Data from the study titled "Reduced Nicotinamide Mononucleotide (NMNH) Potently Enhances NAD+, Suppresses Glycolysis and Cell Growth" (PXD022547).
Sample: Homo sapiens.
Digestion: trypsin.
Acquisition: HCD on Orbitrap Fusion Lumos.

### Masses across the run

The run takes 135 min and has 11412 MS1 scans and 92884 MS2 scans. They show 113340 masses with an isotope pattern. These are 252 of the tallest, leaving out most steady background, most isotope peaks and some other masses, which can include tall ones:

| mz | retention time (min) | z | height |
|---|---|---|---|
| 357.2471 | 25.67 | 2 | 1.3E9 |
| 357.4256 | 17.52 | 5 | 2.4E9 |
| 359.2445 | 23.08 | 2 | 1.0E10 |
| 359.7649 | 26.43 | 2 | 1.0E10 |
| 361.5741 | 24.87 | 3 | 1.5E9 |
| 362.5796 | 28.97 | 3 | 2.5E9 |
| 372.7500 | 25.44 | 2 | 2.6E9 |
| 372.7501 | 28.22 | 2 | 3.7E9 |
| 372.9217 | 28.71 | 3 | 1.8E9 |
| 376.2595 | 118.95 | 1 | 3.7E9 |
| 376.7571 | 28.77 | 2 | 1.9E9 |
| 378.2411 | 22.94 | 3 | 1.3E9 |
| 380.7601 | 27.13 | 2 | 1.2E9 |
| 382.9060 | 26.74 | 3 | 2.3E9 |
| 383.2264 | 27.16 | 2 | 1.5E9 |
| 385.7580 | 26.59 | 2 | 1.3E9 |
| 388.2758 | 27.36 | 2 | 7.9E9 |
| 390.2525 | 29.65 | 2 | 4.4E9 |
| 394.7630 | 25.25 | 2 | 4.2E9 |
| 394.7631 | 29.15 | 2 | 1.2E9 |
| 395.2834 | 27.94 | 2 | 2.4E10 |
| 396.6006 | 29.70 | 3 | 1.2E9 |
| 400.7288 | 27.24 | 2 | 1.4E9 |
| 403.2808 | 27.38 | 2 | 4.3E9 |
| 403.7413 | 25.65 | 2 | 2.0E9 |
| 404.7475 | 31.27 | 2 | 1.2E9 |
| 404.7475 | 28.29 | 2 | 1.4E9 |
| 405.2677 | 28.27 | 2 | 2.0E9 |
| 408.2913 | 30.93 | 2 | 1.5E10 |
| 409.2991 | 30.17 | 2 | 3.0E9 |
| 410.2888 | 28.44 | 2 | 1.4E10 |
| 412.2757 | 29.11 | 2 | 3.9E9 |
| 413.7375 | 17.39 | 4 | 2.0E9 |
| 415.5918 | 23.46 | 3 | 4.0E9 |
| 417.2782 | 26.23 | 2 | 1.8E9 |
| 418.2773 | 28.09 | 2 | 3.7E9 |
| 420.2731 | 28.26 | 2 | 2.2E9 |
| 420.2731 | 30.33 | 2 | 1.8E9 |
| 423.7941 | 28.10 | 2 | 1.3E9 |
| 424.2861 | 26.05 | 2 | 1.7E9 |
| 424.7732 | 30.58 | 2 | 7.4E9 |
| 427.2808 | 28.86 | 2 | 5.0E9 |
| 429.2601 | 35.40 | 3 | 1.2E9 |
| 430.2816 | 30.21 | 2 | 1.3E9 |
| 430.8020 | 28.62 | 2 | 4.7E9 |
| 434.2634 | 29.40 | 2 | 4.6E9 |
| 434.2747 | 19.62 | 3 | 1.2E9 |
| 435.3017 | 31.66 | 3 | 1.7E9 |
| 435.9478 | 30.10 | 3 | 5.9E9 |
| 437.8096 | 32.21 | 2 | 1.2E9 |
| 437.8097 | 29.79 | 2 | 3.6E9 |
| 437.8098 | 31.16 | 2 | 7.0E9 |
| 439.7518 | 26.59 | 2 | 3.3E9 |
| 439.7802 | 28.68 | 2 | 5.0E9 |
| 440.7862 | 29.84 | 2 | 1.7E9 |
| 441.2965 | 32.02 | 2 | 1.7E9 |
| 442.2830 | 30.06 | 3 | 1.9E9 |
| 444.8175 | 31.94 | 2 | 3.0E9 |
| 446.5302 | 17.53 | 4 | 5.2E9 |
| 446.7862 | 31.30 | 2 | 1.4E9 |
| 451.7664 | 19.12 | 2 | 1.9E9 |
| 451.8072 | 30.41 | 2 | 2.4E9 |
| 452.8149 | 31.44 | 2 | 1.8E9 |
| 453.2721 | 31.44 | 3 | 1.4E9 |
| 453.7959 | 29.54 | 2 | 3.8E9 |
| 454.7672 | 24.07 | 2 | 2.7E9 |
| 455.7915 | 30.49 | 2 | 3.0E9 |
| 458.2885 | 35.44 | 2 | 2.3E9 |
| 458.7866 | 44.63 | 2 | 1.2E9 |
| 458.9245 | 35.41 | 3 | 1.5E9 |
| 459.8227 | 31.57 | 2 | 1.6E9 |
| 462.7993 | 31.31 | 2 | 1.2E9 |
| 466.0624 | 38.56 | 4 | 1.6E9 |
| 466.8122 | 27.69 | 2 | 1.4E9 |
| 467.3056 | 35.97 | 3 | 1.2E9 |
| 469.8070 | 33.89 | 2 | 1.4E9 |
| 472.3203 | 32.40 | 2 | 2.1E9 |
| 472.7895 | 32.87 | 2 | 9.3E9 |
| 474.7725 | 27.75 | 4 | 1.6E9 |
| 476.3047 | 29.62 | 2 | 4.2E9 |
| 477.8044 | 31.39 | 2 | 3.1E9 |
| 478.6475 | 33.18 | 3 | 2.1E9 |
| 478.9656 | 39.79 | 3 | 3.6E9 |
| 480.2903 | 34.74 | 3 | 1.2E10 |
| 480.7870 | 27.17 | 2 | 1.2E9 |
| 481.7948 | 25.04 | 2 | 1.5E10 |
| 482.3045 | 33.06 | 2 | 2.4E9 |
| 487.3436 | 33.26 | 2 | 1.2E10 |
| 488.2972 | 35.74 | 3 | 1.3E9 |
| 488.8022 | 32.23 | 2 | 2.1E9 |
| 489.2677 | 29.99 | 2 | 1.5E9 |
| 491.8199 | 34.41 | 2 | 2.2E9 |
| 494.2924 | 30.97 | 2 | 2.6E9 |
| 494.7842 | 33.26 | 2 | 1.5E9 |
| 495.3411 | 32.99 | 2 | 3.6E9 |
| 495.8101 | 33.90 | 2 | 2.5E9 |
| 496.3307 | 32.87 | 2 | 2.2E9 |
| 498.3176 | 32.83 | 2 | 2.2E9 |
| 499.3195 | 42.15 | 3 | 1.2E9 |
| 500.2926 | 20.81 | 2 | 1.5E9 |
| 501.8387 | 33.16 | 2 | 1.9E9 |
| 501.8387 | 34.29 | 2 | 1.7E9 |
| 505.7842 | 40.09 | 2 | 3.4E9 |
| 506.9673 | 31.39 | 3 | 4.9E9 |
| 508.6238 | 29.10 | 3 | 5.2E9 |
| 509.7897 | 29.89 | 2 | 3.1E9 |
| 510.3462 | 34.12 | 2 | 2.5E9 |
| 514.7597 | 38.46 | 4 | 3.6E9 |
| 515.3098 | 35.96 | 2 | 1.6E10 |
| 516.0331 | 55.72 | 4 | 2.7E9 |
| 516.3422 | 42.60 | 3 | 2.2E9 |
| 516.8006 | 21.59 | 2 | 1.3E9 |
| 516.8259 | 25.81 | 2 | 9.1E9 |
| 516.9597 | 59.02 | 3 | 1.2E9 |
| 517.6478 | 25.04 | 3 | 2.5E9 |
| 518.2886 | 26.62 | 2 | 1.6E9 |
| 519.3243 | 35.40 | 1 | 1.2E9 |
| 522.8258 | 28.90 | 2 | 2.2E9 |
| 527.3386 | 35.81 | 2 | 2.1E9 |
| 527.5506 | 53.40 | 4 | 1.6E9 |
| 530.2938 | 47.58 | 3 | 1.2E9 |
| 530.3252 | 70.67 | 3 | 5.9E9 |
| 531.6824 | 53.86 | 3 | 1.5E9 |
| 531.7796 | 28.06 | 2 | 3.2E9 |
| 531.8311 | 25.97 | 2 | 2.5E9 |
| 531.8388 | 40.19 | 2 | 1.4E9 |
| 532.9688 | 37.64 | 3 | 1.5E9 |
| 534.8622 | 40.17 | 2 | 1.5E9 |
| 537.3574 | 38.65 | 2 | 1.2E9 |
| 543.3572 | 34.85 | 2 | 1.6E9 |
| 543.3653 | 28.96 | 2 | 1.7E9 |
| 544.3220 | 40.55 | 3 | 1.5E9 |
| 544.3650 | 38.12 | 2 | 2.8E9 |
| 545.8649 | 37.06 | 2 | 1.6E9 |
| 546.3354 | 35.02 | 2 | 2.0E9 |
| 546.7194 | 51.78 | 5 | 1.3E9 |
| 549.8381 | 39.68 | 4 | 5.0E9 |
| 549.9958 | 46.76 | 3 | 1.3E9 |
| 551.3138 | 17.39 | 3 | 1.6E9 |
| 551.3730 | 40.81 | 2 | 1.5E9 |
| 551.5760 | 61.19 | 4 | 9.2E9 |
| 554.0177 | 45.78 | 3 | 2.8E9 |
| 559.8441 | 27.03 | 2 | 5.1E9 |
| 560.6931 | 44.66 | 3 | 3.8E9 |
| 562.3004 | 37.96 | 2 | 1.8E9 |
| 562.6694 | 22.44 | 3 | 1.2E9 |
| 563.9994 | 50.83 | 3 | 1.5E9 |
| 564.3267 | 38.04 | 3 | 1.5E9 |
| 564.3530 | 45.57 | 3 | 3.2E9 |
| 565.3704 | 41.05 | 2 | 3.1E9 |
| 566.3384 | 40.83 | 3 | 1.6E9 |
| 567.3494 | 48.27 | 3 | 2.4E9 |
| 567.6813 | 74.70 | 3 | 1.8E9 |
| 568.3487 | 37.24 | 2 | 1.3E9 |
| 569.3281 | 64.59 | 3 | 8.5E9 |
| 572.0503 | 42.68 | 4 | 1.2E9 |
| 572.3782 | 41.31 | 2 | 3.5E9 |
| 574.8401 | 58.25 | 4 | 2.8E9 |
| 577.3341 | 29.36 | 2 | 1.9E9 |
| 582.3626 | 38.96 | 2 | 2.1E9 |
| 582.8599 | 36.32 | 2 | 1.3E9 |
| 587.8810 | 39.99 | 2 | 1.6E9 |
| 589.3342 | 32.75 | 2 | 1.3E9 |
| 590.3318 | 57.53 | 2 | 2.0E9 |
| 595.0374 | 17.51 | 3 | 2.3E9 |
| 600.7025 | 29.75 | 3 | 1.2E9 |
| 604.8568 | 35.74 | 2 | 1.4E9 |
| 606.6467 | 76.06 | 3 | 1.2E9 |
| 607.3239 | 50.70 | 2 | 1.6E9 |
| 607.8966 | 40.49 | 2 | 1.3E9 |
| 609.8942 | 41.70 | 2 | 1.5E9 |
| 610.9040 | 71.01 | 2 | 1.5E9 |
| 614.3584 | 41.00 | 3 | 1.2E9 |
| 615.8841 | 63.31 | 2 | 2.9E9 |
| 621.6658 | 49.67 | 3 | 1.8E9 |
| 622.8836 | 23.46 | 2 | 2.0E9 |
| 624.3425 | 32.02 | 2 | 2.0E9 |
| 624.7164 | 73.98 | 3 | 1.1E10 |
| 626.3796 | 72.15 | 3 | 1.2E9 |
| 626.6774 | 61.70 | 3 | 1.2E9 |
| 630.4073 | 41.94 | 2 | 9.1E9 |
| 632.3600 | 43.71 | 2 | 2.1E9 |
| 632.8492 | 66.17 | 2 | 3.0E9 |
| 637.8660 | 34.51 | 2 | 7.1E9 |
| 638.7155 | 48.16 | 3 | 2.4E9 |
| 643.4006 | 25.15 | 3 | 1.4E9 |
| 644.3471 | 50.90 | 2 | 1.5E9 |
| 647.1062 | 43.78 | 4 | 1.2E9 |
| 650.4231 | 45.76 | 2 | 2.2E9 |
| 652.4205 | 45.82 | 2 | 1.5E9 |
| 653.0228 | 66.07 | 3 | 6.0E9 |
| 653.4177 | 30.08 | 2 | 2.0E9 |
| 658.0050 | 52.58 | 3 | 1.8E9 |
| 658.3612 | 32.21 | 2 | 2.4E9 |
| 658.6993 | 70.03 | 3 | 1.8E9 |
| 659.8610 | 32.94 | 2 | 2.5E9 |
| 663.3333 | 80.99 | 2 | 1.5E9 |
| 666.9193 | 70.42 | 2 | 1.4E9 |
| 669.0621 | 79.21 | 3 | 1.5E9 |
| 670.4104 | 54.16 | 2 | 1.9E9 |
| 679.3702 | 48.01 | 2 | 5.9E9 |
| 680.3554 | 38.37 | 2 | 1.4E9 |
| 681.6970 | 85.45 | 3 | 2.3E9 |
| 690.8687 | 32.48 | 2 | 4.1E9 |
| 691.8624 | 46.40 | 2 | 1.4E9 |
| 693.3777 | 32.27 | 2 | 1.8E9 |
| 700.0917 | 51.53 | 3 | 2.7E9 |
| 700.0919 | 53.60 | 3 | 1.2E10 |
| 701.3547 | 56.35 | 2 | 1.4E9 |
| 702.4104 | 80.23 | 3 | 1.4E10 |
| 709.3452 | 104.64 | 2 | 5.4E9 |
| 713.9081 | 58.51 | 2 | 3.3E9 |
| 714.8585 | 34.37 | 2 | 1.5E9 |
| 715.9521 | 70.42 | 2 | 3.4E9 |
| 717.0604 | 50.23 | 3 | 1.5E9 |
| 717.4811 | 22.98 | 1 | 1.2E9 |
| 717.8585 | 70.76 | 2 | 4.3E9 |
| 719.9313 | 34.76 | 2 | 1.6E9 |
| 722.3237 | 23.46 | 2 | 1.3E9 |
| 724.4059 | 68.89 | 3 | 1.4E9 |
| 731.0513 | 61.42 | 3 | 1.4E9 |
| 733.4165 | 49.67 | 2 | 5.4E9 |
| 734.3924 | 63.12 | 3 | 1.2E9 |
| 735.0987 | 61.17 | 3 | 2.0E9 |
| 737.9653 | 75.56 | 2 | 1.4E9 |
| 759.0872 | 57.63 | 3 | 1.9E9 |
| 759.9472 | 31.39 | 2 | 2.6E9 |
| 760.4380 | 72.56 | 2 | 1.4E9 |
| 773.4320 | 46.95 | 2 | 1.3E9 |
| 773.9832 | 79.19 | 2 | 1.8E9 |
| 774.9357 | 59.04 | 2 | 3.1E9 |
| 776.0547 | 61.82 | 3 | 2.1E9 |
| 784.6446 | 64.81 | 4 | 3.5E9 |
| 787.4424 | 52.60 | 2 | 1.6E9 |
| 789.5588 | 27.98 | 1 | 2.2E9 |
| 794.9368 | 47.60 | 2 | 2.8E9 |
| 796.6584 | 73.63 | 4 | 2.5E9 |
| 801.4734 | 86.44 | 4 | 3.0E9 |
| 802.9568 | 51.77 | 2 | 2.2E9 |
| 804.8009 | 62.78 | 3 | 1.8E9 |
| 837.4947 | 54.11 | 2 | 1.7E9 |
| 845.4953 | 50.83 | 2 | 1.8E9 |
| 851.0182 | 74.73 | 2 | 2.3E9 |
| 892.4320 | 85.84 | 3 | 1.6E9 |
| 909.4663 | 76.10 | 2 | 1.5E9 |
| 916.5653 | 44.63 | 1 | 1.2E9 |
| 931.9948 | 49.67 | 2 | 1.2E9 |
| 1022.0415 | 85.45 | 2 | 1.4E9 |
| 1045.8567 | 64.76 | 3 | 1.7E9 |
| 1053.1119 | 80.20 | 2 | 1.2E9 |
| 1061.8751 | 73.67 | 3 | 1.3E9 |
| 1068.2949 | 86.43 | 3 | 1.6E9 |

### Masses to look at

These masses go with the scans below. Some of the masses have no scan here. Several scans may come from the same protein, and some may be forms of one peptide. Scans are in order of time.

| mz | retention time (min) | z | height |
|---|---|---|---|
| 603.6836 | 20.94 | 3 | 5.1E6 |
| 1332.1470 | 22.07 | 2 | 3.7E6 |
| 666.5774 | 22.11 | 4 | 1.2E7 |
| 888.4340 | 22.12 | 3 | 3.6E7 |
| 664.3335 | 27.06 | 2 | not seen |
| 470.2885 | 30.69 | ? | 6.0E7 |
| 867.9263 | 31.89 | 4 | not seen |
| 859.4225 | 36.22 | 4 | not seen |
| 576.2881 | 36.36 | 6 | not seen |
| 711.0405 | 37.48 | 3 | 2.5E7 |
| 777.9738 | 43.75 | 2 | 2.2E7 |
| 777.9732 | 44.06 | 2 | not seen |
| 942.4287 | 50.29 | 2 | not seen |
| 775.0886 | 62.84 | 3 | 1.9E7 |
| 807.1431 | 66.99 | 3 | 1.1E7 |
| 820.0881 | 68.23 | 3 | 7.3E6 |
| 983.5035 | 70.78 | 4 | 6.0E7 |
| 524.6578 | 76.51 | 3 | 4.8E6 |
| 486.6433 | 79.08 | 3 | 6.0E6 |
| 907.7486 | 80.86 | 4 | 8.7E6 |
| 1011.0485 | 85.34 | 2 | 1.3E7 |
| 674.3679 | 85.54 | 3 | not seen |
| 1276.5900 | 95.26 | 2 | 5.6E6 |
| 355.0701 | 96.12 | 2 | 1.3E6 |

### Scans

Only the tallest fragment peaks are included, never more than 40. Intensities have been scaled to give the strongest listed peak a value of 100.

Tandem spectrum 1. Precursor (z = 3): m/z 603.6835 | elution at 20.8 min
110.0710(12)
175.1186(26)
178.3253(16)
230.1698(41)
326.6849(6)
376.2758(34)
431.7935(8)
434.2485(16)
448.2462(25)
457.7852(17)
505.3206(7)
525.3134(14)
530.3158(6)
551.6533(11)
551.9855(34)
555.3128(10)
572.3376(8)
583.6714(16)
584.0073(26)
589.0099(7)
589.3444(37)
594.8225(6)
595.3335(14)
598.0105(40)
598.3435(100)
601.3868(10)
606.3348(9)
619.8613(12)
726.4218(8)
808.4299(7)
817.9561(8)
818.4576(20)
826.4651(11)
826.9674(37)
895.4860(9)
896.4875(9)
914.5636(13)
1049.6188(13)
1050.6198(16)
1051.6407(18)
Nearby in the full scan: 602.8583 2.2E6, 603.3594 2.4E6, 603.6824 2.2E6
Leading candidate: no reliable match

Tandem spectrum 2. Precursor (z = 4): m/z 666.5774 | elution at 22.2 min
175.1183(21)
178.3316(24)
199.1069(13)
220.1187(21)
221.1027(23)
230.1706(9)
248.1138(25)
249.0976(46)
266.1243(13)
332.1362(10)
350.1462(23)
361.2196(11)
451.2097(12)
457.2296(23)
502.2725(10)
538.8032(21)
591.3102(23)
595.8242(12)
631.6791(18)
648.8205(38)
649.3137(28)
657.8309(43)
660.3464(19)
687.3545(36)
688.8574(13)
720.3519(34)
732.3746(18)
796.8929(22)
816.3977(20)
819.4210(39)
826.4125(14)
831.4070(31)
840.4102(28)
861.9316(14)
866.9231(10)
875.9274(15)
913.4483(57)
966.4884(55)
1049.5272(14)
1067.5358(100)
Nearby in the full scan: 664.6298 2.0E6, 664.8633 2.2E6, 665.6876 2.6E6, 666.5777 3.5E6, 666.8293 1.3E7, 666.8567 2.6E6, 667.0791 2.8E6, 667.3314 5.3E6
Leading candidate: (tmt)-SESGEK(tmt)NEGSESAPEGQAQQR 99%
Source protein: Y-box-binding protein 1 (YBX1, P67809)
Fragment annotation: y8 (913.4483), y6 (687.3545), b12-H2O++ (831.4070), b12++ (840.4102), y8++ (457.2296), b11++ (796.8929), b6++ (538.8032), y1 (175.1183), y7 (816.3977), b8++ (660.3464), b10++ (732.3746), b13++ (875.9274), b9++ (688.8574), b7++ (595.8242), b13-H2O++ (866.9231), y4 (502.2725), cleaved tag (230.1706)

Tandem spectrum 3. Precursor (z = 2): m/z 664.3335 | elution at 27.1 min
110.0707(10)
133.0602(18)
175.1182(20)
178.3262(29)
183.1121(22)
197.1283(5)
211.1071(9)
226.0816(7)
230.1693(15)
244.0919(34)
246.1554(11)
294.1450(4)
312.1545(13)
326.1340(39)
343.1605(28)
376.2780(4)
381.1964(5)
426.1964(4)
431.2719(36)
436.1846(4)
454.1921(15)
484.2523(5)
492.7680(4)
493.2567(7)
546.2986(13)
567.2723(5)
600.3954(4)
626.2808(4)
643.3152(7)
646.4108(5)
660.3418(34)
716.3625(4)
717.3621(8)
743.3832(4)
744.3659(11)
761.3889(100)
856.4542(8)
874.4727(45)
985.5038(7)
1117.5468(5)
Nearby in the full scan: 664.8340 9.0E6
Leading candidate: unidentified

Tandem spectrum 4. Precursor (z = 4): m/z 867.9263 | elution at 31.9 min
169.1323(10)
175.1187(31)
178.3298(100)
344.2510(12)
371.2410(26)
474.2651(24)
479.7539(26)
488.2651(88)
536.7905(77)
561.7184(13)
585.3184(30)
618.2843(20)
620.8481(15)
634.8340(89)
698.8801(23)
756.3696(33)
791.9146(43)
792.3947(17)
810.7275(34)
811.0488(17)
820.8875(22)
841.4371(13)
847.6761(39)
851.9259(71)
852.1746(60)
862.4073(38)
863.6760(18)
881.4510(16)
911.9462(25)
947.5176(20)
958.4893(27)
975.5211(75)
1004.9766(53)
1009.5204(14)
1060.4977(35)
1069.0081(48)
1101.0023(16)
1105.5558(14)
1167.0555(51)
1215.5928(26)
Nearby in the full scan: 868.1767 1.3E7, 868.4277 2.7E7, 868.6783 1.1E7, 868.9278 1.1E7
Leading candidate: (tmt)-RPQYSNPPVQGEVM(ox)EGADNQGAGEQGRPVR 90%
Source protein: Y-box-binding protein 1 (YBX1, P67809)
Fragment annotation: y12++ (634.8340), b6++ (488.2651), b7++ (536.7905), b6 (975.5211), precursor-CH4SO++++ (851.9259), precursor-CH4SO++++ M+1 (852.1746), y21-CH4SO++ (1069.0081), b12++ (791.9146), y15++ (756.3696), y1 (175.1187), b8++ (585.3184), b6-NH3 (958.4893), b6-NH3++ (479.7539), y3 (371.2410), b10++ (698.8801), y16++ (820.8875), precursor-NH3++++ (863.6760), y21++ (1101.0023), y8-NH3 (881.4510), y10-NH3 (1009.5204), b13++ (841.4371)

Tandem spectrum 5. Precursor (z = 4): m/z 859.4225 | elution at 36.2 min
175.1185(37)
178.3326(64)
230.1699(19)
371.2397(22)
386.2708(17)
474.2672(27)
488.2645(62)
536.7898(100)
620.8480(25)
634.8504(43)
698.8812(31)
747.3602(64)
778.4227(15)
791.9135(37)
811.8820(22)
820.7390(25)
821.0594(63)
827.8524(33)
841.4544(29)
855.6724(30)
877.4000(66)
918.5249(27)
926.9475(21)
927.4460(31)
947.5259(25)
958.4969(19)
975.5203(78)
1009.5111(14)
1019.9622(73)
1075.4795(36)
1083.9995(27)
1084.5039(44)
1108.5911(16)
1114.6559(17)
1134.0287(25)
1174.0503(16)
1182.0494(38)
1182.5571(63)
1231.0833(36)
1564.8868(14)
Leading candidate: (tmt)-RPQYSNPPVQGEVMEGAD(-h2o)NQGAGEQGRPVR 30%; else (tmt)-RPQYSNPPVQGEVMEGADNQGAGE(-h2o)QGRPVR 5%
Localization is not certain.
Source protein: Y-box-binding protein 1 (YBX1, P67809), if the peptide is right
Fragment annotation (first sequence): b7++ (536.7898), b6 (975.5203), y20++ (1019.9622), y17++ (877.4000), y15++ (747.3602), y23++ M+1 (1182.5571), b6++ (488.2645), y21++ M+1 (1084.5039), b9++ (634.8504), y23++ (1182.0494), b12++ (791.9135), y1 (175.1185), y21-NH3++ (1075.4795), y18++ M+1 (927.4460), b10++ (698.8812), y7 (841.4544), y21++ (1083.9995), y24+++ (820.7390), a6 (947.5259), y3 (371.2397), y16++ (811.8820), y18++ (926.9475), b6-NH3 (958.4969), cleaved tag (230.1699), b1 (386.2708), y10-NH3 (1009.5111)

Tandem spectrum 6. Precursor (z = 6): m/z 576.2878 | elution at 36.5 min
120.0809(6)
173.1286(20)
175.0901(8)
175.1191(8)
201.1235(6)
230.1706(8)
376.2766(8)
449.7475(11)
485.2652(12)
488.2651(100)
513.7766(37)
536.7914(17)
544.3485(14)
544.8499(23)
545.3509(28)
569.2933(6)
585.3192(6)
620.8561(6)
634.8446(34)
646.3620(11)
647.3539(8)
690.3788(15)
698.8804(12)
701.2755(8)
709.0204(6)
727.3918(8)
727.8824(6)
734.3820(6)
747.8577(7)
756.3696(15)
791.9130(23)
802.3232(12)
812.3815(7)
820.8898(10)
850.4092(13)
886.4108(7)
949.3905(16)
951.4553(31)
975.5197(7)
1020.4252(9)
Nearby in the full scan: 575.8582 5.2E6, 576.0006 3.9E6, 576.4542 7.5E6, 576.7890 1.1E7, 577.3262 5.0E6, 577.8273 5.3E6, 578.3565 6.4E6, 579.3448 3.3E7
Compared with scan 4, the neutral mass is about 15.99 Da lighter. Recurring here: that scan's b6++, b7++, b8++, b10++, b12++, y1, y15++ and y16++.
Leading candidate: (tmt)-RPQYSNPPVQGEVMEGADNQGAGEQGRPVR 90%
Source protein: Y-box-binding protein 1 (YBX1, P67809)
Fragment annotation: b6++ (488.2651), y10++ (513.7766), b12++ (791.9130), b7++ (536.7914), y15++ (756.3696), b10++ (698.8804), y9++ (485.2652), y8++ (449.7475), y16++ (820.8898), cleaved tag (230.1706), y1 (175.1191), b11++ (727.3918), b6 (975.5197), y17++ (886.4108), y15-NH3++ (747.8577), y16-NH3++ (812.3815), y11-NH3++ (569.2933), b8++ (585.3192)

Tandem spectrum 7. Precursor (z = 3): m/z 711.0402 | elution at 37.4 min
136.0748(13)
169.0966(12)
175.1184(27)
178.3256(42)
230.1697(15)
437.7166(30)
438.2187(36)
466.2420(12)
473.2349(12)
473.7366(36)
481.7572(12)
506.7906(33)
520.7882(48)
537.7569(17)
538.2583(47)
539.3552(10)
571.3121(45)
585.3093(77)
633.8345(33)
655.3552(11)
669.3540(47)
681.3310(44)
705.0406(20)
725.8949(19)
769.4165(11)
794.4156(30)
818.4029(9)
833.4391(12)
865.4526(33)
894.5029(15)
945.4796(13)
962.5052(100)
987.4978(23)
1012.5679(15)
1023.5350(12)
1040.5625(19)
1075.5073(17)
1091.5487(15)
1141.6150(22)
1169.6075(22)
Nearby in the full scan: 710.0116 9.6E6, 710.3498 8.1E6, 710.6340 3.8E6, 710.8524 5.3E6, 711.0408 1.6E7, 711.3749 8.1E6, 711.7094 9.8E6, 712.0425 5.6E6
Leading candidate: (tmt)-LRGPSGGGEEPALSQYQR 90%
Source protein: Nuclear pore complex protein Nup88 (NUP88, Q99567)
Fragment annotation: y8 (962.5052), b10++ (585.3093), b9++ (520.7882), b12++ (669.3540), y5 (681.3310), y7 (865.4526), b11++ (633.8345), y6 (794.4156), y1 (175.1184), b10 (1169.6075), a10 (1141.6150), precursor-H2O+++ (705.0406), b9 (1040.5625), b13++ (725.8949), b8-NH3 (894.5029), cleaved tag (230.1697), y9 (1091.5487), a9 (1012.5679), y8-NH3 (945.4796), Y immonium (136.0748), y3 (466.2420), b15++ (833.4391), internal PA (169.0966), b9-NH3 (1023.5350), y8++ (481.7572), b14++ (769.4165), b3-NH3 (539.3552)

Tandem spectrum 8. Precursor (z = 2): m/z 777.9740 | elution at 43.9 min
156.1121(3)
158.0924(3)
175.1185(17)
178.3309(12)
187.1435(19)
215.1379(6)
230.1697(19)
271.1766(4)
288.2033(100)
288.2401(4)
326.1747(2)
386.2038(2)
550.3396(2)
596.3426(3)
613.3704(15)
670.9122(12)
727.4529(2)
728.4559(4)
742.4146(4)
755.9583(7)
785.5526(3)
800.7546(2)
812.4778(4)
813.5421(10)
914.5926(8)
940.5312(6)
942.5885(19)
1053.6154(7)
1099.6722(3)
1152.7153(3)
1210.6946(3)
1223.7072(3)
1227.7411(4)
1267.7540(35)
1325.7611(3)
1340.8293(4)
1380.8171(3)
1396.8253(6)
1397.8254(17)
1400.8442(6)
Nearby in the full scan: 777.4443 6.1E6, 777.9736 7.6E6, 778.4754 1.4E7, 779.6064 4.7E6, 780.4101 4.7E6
Leading candidate: TIIQK(tmt)EPIDLR 99%
Source protein: Neural cell adhesion molecule L1 (L1CAM, P32004)
Fragment annotation: y2 (288.2033), b9 (1267.7540), cleaved tag (230.1697), b6 (942.5885), a2 (187.1435), y1 (175.1185), y5 (613.3704), y9++ (670.9122), b5 (813.5421), a6 (914.5926), b2 (215.1379), y9 (1340.8293), y2-NH3 (271.1766), internal IQK(tmt)E (728.4559), y8 (1227.7411), y6 (742.4146), b10 (1380.8171), y8-NH3 (1210.6946), y7 (1099.6722), y1-NH3 (158.0924), b8 (1152.7153), y5-NH3 (596.3426), a5 (785.5526), y10++ (727.4529), internal PID (326.1747), y7++ (550.3396), y3-NH3 (386.2038)

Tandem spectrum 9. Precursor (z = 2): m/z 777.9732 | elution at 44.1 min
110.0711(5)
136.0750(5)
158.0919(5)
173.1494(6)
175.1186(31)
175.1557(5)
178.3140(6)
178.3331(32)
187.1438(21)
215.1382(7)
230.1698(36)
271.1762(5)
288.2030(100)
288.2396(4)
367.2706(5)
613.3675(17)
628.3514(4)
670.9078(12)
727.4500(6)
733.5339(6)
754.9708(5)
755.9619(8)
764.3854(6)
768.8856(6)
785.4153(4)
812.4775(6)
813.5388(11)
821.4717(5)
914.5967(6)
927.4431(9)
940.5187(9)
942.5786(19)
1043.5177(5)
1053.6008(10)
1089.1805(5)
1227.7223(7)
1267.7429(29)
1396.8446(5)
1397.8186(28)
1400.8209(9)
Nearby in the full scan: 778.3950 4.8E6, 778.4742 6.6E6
Same precursor as scan 8 and at about the same time. The peaks in common include scan 8's b6, b9, y1, y2, y5, y8, y9++ and y10++.
Leading candidate: TIIQK(tmt)EPIDLR 99%
Source protein: Neural cell adhesion molecule L1 (L1CAM, P32004)
Fragment annotation: y2 (288.2030), cleaved tag (230.1698), y1 (175.1186), b9 (1267.7429), a2 (187.1438), b6 (942.5786), y5 (613.3675), y9++ (670.9078), b5 (813.5388), b2 (215.1382), y8 (1227.7223), y10++ (727.4500), y1-NH3 (158.0919), y2-NH3 (271.1762)

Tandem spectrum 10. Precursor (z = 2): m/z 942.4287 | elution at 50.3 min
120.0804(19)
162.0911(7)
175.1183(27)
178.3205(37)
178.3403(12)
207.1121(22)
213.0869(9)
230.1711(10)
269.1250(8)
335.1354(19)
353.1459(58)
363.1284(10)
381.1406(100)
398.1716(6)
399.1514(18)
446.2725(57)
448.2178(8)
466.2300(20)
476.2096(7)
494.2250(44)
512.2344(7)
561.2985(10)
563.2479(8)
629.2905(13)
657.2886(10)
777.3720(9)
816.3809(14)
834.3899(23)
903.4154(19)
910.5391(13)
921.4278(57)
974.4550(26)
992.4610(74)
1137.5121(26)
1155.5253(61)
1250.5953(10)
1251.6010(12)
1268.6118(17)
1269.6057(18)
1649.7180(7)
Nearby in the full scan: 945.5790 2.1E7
Leading candidate: not identified

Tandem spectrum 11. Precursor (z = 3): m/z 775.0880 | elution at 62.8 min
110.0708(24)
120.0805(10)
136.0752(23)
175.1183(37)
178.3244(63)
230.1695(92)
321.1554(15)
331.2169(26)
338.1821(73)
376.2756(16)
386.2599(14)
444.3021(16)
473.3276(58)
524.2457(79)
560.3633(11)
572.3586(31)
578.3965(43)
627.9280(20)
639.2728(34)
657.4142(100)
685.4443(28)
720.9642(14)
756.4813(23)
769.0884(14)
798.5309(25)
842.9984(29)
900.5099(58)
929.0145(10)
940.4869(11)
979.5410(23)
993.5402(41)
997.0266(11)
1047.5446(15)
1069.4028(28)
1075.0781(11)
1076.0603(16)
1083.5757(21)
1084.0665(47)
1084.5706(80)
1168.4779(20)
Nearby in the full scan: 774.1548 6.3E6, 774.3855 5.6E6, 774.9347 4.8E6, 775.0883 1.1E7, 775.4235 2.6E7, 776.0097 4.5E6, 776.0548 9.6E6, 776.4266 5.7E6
Leading candidate: (tmt)-TLQLLK(tmt)VGEEDDGEYR 99%
Source protein: Neural cell adhesion molecule L1 (L1CAM, P32004)
Fragment annotation: cleaved tag (230.1695), y4 (524.2457), y2 (338.1821), b12++ (900.5099), b6++ (578.3965), b14++ (993.5402), y1 (175.1183), y5 (639.2728), b3 (572.3586), b11++ (842.9984), y9 (1069.4028), b4 (685.4443), b1 (331.2169), b5 (798.5309), Y immonium (136.0752), b7++ (627.9280), y10 (1168.4779), b2 (444.3021), y2-NH3 (321.1554), precursor-H2O+++ (769.0884), b9++ (720.9642), y14++ (940.4869), b15++ (1075.0781), y15++ (997.0266), b13++ (929.0145)

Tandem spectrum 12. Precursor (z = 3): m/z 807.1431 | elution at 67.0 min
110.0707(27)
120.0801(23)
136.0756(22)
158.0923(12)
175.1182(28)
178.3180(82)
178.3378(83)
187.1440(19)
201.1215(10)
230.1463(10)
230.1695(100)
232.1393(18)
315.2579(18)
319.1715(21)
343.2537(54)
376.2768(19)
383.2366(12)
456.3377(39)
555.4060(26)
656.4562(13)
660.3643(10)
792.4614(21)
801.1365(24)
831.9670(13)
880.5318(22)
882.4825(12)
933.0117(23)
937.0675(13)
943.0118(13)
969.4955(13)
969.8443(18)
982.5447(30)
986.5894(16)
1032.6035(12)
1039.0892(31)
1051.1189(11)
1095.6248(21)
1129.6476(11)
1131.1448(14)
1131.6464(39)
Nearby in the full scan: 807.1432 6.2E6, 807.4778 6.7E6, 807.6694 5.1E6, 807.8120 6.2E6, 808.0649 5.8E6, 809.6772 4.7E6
Leading candidate: (tmt)-LLVTTSTSLQK(tmt)EIVESGR 99%
Source protein: Huntingtin-interacting protein 1-related protein (HIP1R, O75146)
Fragment annotation: cleaved tag (230.1695), b1 (343.2537), b2 (456.3377), y17++ (1039.0892), y16++ (982.5447), y1 (175.1182), b3 (555.4060), precursor-H2O+++ (801.1365), y15++ (933.0117), b12++ (880.5318), y3 (319.1715), a1 (315.2579), y2 (232.1393), b4 (656.4562), b13++ (937.0675), y13++ (831.9670), y14++ (882.4825), b8 (1032.6035), y1-NH3 (158.0923), b15++ (1051.1189), y8-NH3 (1129.6476), y6 (660.3643), internal VT (201.1215)

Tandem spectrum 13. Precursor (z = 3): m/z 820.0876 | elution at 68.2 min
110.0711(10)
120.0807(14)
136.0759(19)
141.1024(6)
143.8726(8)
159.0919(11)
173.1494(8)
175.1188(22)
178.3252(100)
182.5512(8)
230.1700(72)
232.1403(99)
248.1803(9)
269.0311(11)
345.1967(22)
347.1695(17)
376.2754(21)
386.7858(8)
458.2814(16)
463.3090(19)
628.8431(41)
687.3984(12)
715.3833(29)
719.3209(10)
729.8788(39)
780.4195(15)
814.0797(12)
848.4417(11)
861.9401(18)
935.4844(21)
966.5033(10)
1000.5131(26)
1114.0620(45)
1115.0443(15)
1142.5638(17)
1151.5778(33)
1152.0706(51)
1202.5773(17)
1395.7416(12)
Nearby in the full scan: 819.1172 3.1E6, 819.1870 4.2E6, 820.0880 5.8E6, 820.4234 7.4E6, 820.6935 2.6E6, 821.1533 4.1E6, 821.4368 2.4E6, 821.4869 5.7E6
Leading candidate: (tmt)-DLQELGDSDK(tmt)YFIEDGR 99%
Source protein: Neural cell adhesion molecule L1 (L1CAM, P32004)
Fragment annotation: y2 (232.1403), cleaved tag (230.1700), b15++ (1114.0620), y8++ (628.8431), y10++ (729.8788), b4 (715.3833), b7 (1000.5131), b1 (345.1967), y1 (175.1188), b12++ (935.4844), Y immonium (136.0759), b9 (1202.5773), y3 (347.1695), b16++ (1142.5638), b2 (458.2814), b10++ (780.4195), F immonium (120.0807), precursor-H2O+++ (814.0797)

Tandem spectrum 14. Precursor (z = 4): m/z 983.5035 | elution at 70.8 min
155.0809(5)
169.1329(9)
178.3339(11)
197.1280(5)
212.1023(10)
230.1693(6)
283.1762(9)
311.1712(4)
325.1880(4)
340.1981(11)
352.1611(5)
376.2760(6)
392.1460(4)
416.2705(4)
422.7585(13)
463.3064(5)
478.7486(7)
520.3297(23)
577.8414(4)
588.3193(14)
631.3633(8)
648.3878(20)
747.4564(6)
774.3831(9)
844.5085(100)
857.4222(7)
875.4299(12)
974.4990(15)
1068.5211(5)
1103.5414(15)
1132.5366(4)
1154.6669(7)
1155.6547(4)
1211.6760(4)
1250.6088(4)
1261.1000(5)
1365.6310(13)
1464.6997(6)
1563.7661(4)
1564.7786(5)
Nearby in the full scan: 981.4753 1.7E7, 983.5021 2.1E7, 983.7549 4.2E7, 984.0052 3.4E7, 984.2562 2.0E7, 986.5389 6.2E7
Leading candidate: SVGDGETVEFDVVEGEK(tmt)GAEAANVTGPGGVPVQGSK(tmt) 90%
Source protein: Y-box-binding protein 1 (YBX1, P67809)
Fragment annotation: y6 (844.5085), y3 (520.3297), y4 (648.3878), y6++ (422.7585), internal GPG (212.1023), internal VP-CO (169.1329), y4-NH3 (631.3633), y10 (1154.6669), cleaved tag (230.1693), y5 (747.4564), y1 (376.2760), internal VP (197.1280), y2 (463.3064), internal GP (155.0809), internal EFD (392.1460), y10++ (577.8414), internal PVQ (325.1880), b20++ (1132.5366), internal PGGV (311.1712)

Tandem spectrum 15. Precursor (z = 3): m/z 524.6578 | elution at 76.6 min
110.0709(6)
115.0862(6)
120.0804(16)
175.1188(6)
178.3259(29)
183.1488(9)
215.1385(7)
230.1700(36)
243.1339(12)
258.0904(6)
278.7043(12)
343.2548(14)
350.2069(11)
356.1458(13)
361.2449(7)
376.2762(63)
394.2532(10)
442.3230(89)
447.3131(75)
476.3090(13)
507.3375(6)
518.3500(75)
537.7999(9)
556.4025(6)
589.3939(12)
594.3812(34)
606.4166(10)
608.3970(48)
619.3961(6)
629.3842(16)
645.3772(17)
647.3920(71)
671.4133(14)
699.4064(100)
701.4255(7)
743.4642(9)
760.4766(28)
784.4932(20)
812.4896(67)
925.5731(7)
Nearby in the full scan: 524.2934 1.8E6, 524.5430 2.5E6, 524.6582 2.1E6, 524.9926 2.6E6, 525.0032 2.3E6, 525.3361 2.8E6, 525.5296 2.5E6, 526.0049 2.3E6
Leading candidate: (tmt)-LVPC(cam)ILEAAK(tmt) 99%
Source protein: Protein SAAL1 (SAAL1, Q96ER3)
Fragment annotation: b4 (699.4064), b2 (442.3230), y3 (518.3500), y2 (447.3131), y4 (647.3920), b5 (812.4896), y1 (376.2762), cleaved tag (230.1700), y5 (760.4766), a5 (784.4932), y4-H2O (629.3842), a4 (671.4133), b1 (343.2548), internal LE (243.1339), b6 (925.5731), internal LE-CO (215.1385), internal PC(cam) (258.0904)

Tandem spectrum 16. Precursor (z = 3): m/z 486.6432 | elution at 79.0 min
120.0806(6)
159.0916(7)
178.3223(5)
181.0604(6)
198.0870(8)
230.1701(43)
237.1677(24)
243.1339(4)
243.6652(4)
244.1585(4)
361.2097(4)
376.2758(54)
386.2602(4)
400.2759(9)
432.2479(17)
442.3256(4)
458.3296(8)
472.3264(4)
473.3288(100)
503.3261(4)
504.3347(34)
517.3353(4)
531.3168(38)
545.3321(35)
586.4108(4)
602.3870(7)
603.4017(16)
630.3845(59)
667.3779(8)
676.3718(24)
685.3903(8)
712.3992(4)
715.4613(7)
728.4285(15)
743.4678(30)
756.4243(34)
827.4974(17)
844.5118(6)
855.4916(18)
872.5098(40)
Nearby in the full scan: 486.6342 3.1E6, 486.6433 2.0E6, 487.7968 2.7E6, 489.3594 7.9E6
Leading candidate: (tmt)-GLMVLELPK(tmt) 99%
Source protein: Nuclear pore complex protein Nup88 (NUP88, Q99567)
Fragment annotation: y2 (473.3288), b4 (630.3845), y1 (376.2758), cleaved tag (230.1701), b6 (872.5098), b3 (531.3168), b5 (743.4678), y2++ (237.1677), b2 (400.2759), a4 (602.3870), y4 (715.4613), a6 (844.5118), internal LE (243.1339), y3 (586.4108), a3 (503.3261)

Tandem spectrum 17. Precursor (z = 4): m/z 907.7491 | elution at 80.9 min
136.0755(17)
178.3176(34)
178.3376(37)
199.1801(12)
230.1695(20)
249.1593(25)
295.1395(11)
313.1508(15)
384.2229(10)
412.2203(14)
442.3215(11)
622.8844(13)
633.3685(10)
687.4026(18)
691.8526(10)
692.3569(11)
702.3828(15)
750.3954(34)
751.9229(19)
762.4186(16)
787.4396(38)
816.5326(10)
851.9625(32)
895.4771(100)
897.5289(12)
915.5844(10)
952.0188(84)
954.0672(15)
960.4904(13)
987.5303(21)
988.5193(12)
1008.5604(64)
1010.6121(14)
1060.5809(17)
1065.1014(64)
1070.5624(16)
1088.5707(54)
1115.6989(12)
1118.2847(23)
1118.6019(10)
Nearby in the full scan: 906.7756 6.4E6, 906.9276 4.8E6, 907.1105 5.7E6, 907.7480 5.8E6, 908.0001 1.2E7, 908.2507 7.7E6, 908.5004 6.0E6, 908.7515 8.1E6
Leading candidate: IYSLREPQTPTNVIILSEAEEESLVLNK(tmt)GR 99%
Source protein: Nuclear pore complex protein Nup88 (NUP88, Q99567)
Fragment annotation: y14++ (895.4771), y15++ (952.0188), y16++ (1008.5604), y17++ (1065.1014), b9 (1088.5707), y12++ (787.4396), b13++ (750.3954), y13++ (851.9625), a2 (249.1593), b8 (987.5303), cleaved tag (230.1695), y11++ (751.9229), y10++ (687.4026), Y immonium (136.0755), a9 (1060.5809), b6 (762.4186), b9-H2O (1070.5624), internal PTN (313.1508), internal PTNV (412.2203), y9++ (622.8844), y8 (1115.6989), internal PTN-H2O (295.1395), b12-NH3++ (692.3569), y5 (816.5326), b12-H2O++ (691.8526), b5 (633.3685), y6 (915.5844)

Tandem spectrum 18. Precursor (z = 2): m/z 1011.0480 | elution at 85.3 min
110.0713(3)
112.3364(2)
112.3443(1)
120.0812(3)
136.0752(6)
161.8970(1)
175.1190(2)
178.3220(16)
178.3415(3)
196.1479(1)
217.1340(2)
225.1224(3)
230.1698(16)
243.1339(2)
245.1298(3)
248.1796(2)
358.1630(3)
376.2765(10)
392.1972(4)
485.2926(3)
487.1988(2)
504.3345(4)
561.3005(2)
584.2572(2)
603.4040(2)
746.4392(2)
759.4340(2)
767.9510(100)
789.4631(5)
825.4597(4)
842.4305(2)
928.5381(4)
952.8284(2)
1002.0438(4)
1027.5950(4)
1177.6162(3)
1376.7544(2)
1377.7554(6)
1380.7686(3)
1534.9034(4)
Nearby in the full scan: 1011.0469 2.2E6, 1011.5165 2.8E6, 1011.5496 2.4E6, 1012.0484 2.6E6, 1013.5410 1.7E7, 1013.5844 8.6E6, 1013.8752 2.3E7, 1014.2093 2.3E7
Leading candidate: (ac)-SLEDPFFVVRGEVQK(tmt) 99%
Source protein: Syntaxin-10 (STX10, O60499)
Fragment annotation: y11++ (767.9510), cleaved tag (230.1698), y1 (376.2765), y5 (789.4631), internal PFF (392.1972), y12++ (825.4597), y6-NH3 (928.5381), y2 (504.3345), precursor-H2O++ (1002.0438), y11 (1534.9034), internal LED (358.1630), F immonium (120.0812), b2-H2O (225.1224), internal PF (245.1298), y3 (603.4040), y11-NH3++ (759.4340), internal PFFVVR (746.4392), b5 (584.2572), b4 (487.1988), b2 (243.1339), internal PF-CO (217.1340)

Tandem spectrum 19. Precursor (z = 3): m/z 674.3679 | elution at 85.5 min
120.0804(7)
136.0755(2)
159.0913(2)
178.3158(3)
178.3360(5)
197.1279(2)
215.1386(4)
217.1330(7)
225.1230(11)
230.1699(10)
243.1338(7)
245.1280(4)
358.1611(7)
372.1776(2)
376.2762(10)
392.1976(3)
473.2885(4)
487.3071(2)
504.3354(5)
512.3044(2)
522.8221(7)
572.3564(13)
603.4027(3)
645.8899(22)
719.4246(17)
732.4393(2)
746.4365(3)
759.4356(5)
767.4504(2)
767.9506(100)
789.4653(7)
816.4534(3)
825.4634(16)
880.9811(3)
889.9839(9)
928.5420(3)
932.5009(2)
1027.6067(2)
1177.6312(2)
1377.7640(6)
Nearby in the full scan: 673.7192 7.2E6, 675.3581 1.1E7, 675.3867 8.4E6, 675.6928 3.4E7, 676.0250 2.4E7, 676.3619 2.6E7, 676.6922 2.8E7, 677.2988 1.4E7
Same neutral mass as scan 18, in a different charge state and at about the same time. Shared peaks include that scan's b2, y1, y2, y3, y5, y11++ and y12++.
Leading candidate: (ac)-SLEDPFFVVRGEVQK(tmt) 99%
Source protein: Syntaxin-10 (STX10, O60499)
Fragment annotation: y11++ (767.9506), y9++ (645.8899), y10++ (719.4246), y12++ (825.4634), y8++ (572.3564), b2-H2O (225.1230), y1 (376.2762), cleaved tag (230.1699), y13++ (889.9839), y5 (789.4653), b2 (243.1338), F immonium (120.0804), internal PF-CO (217.1330), y7++ (522.8221), internal LED (358.1611), y2 (504.3354), y11-NH3++ (759.4356), a2 (215.1386), internal PF (245.1280), y6++ (473.2885), y3 (603.4027), internal PFFVVR (746.4365), y13-H2O++ (880.9811), y12-H2O++ (816.4534), internal PFF (392.1976), y6-NH3 (928.5420), y7-NH3 (1027.6067), b3 (372.1776), y4 (732.4393), y2-NH3 (487.3071)

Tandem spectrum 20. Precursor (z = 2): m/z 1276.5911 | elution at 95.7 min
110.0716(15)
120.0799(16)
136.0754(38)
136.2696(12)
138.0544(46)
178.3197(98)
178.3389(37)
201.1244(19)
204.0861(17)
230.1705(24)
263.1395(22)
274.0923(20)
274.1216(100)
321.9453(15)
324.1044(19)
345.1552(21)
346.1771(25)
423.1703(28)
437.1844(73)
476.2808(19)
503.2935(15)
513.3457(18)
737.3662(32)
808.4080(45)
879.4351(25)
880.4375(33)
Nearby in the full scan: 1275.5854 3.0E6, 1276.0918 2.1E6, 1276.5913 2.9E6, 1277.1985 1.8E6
Leading candidate: not identified

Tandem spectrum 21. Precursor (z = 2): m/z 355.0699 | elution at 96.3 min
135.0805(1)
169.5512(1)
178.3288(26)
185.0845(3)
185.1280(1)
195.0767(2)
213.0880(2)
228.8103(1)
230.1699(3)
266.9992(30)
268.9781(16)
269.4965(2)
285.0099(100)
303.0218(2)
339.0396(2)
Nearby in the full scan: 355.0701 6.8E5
Leading candidate: unassigned

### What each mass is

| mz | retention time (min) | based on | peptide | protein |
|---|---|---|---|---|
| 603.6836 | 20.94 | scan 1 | unlabelled | - |
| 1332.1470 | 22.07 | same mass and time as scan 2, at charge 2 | (tmt)-SESGEK(tmt)NEGSESAPEGQAQQR | YBX1 |
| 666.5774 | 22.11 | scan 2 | (tmt)-SESGEK(tmt)NEGSESAPEGQAQQR | YBX1 |
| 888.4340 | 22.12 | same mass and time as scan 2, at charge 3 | (tmt)-SESGEK(tmt)NEGSESAPEGQAQQR | YBX1 |
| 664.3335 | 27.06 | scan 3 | unlabelled | - |
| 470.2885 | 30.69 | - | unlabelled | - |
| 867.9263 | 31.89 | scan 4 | (tmt)-RPQYSNPPVQGEVM(ox)EGADNQGAGEQGRPVR | YBX1 |
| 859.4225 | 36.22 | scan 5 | (tmt)-RPQYSNPPVQGEVMEGAD(-h2o)NQGAGEQGRPVR (only a guess) | YBX1, if the peptide is right |
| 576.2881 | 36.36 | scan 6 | (tmt)-RPQYSNPPVQGEVMEGADNQGAGEQGRPVR | YBX1 |
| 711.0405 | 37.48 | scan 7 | (tmt)-LRGPSGGGEEPALSQYQR | NUP88 |
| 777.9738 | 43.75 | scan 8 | TIIQK(tmt)EPIDLR | L1CAM |
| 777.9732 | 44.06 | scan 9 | TIIQK(tmt)EPIDLR | L1CAM |
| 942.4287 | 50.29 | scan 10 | unlabelled | - |
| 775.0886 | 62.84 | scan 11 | (tmt)-TLQLLK(tmt)VGEEDDGEYR | L1CAM |
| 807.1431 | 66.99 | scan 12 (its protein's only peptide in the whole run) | (tmt)-LLVTTSTSLQK(tmt)EIVESGR | HIP1R (rests on one peptide) |
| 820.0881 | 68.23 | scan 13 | (tmt)-DLQELGDSDK(tmt)YFIEDGR | L1CAM |
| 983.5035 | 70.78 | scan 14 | SVGDGETVEFDVVEGEK(tmt)GAEAANVTGPGGVPVQGSK(tmt) | YBX1 |
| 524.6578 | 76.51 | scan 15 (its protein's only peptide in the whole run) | (tmt)-LVPC(cam)ILEAAK(tmt) | SAAL1 (rests on one peptide) |
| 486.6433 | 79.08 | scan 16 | (tmt)-GLMVLELPK(tmt) | NUP88 |
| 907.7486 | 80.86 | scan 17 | IYSLREPQTPTNVIILSEAEEESLVLNK(tmt)GR | NUP88 |
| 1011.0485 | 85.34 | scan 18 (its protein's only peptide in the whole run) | (ac)-SLEDPFFVVRGEVQK(tmt) | STX10 (rests on one peptide) |
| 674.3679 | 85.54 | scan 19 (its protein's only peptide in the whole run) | (ac)-SLEDPFFVVRGEVQK(tmt) | STX10 (rests on one peptide) |
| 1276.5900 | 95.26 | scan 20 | unlabelled | - |
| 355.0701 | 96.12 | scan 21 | unlabelled | - |

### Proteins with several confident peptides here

- Scans 2, 4, 6 and 14: 3 peptides of Y-box-binding protein 1 (YBX1, P67809). These scans cover residues 102-137, 165-185 and 205-234 of its 324 residues. Scan 5 may belong here too.
- Scans 7, 16 and 17: 3 peptides of Nuclear pore complex protein Nup88 (NUP88, Q99567). These scans cover residues 83-100, 130-138 and 199-228 of its 741 residues.
- Scans 8, 9, 11 and 13: 3 peptides of Neural cell adhesion molecule L1 (L1CAM, P32004). These scans cover residues 218-228, 296-311 and 559-575 of its 1257 residues.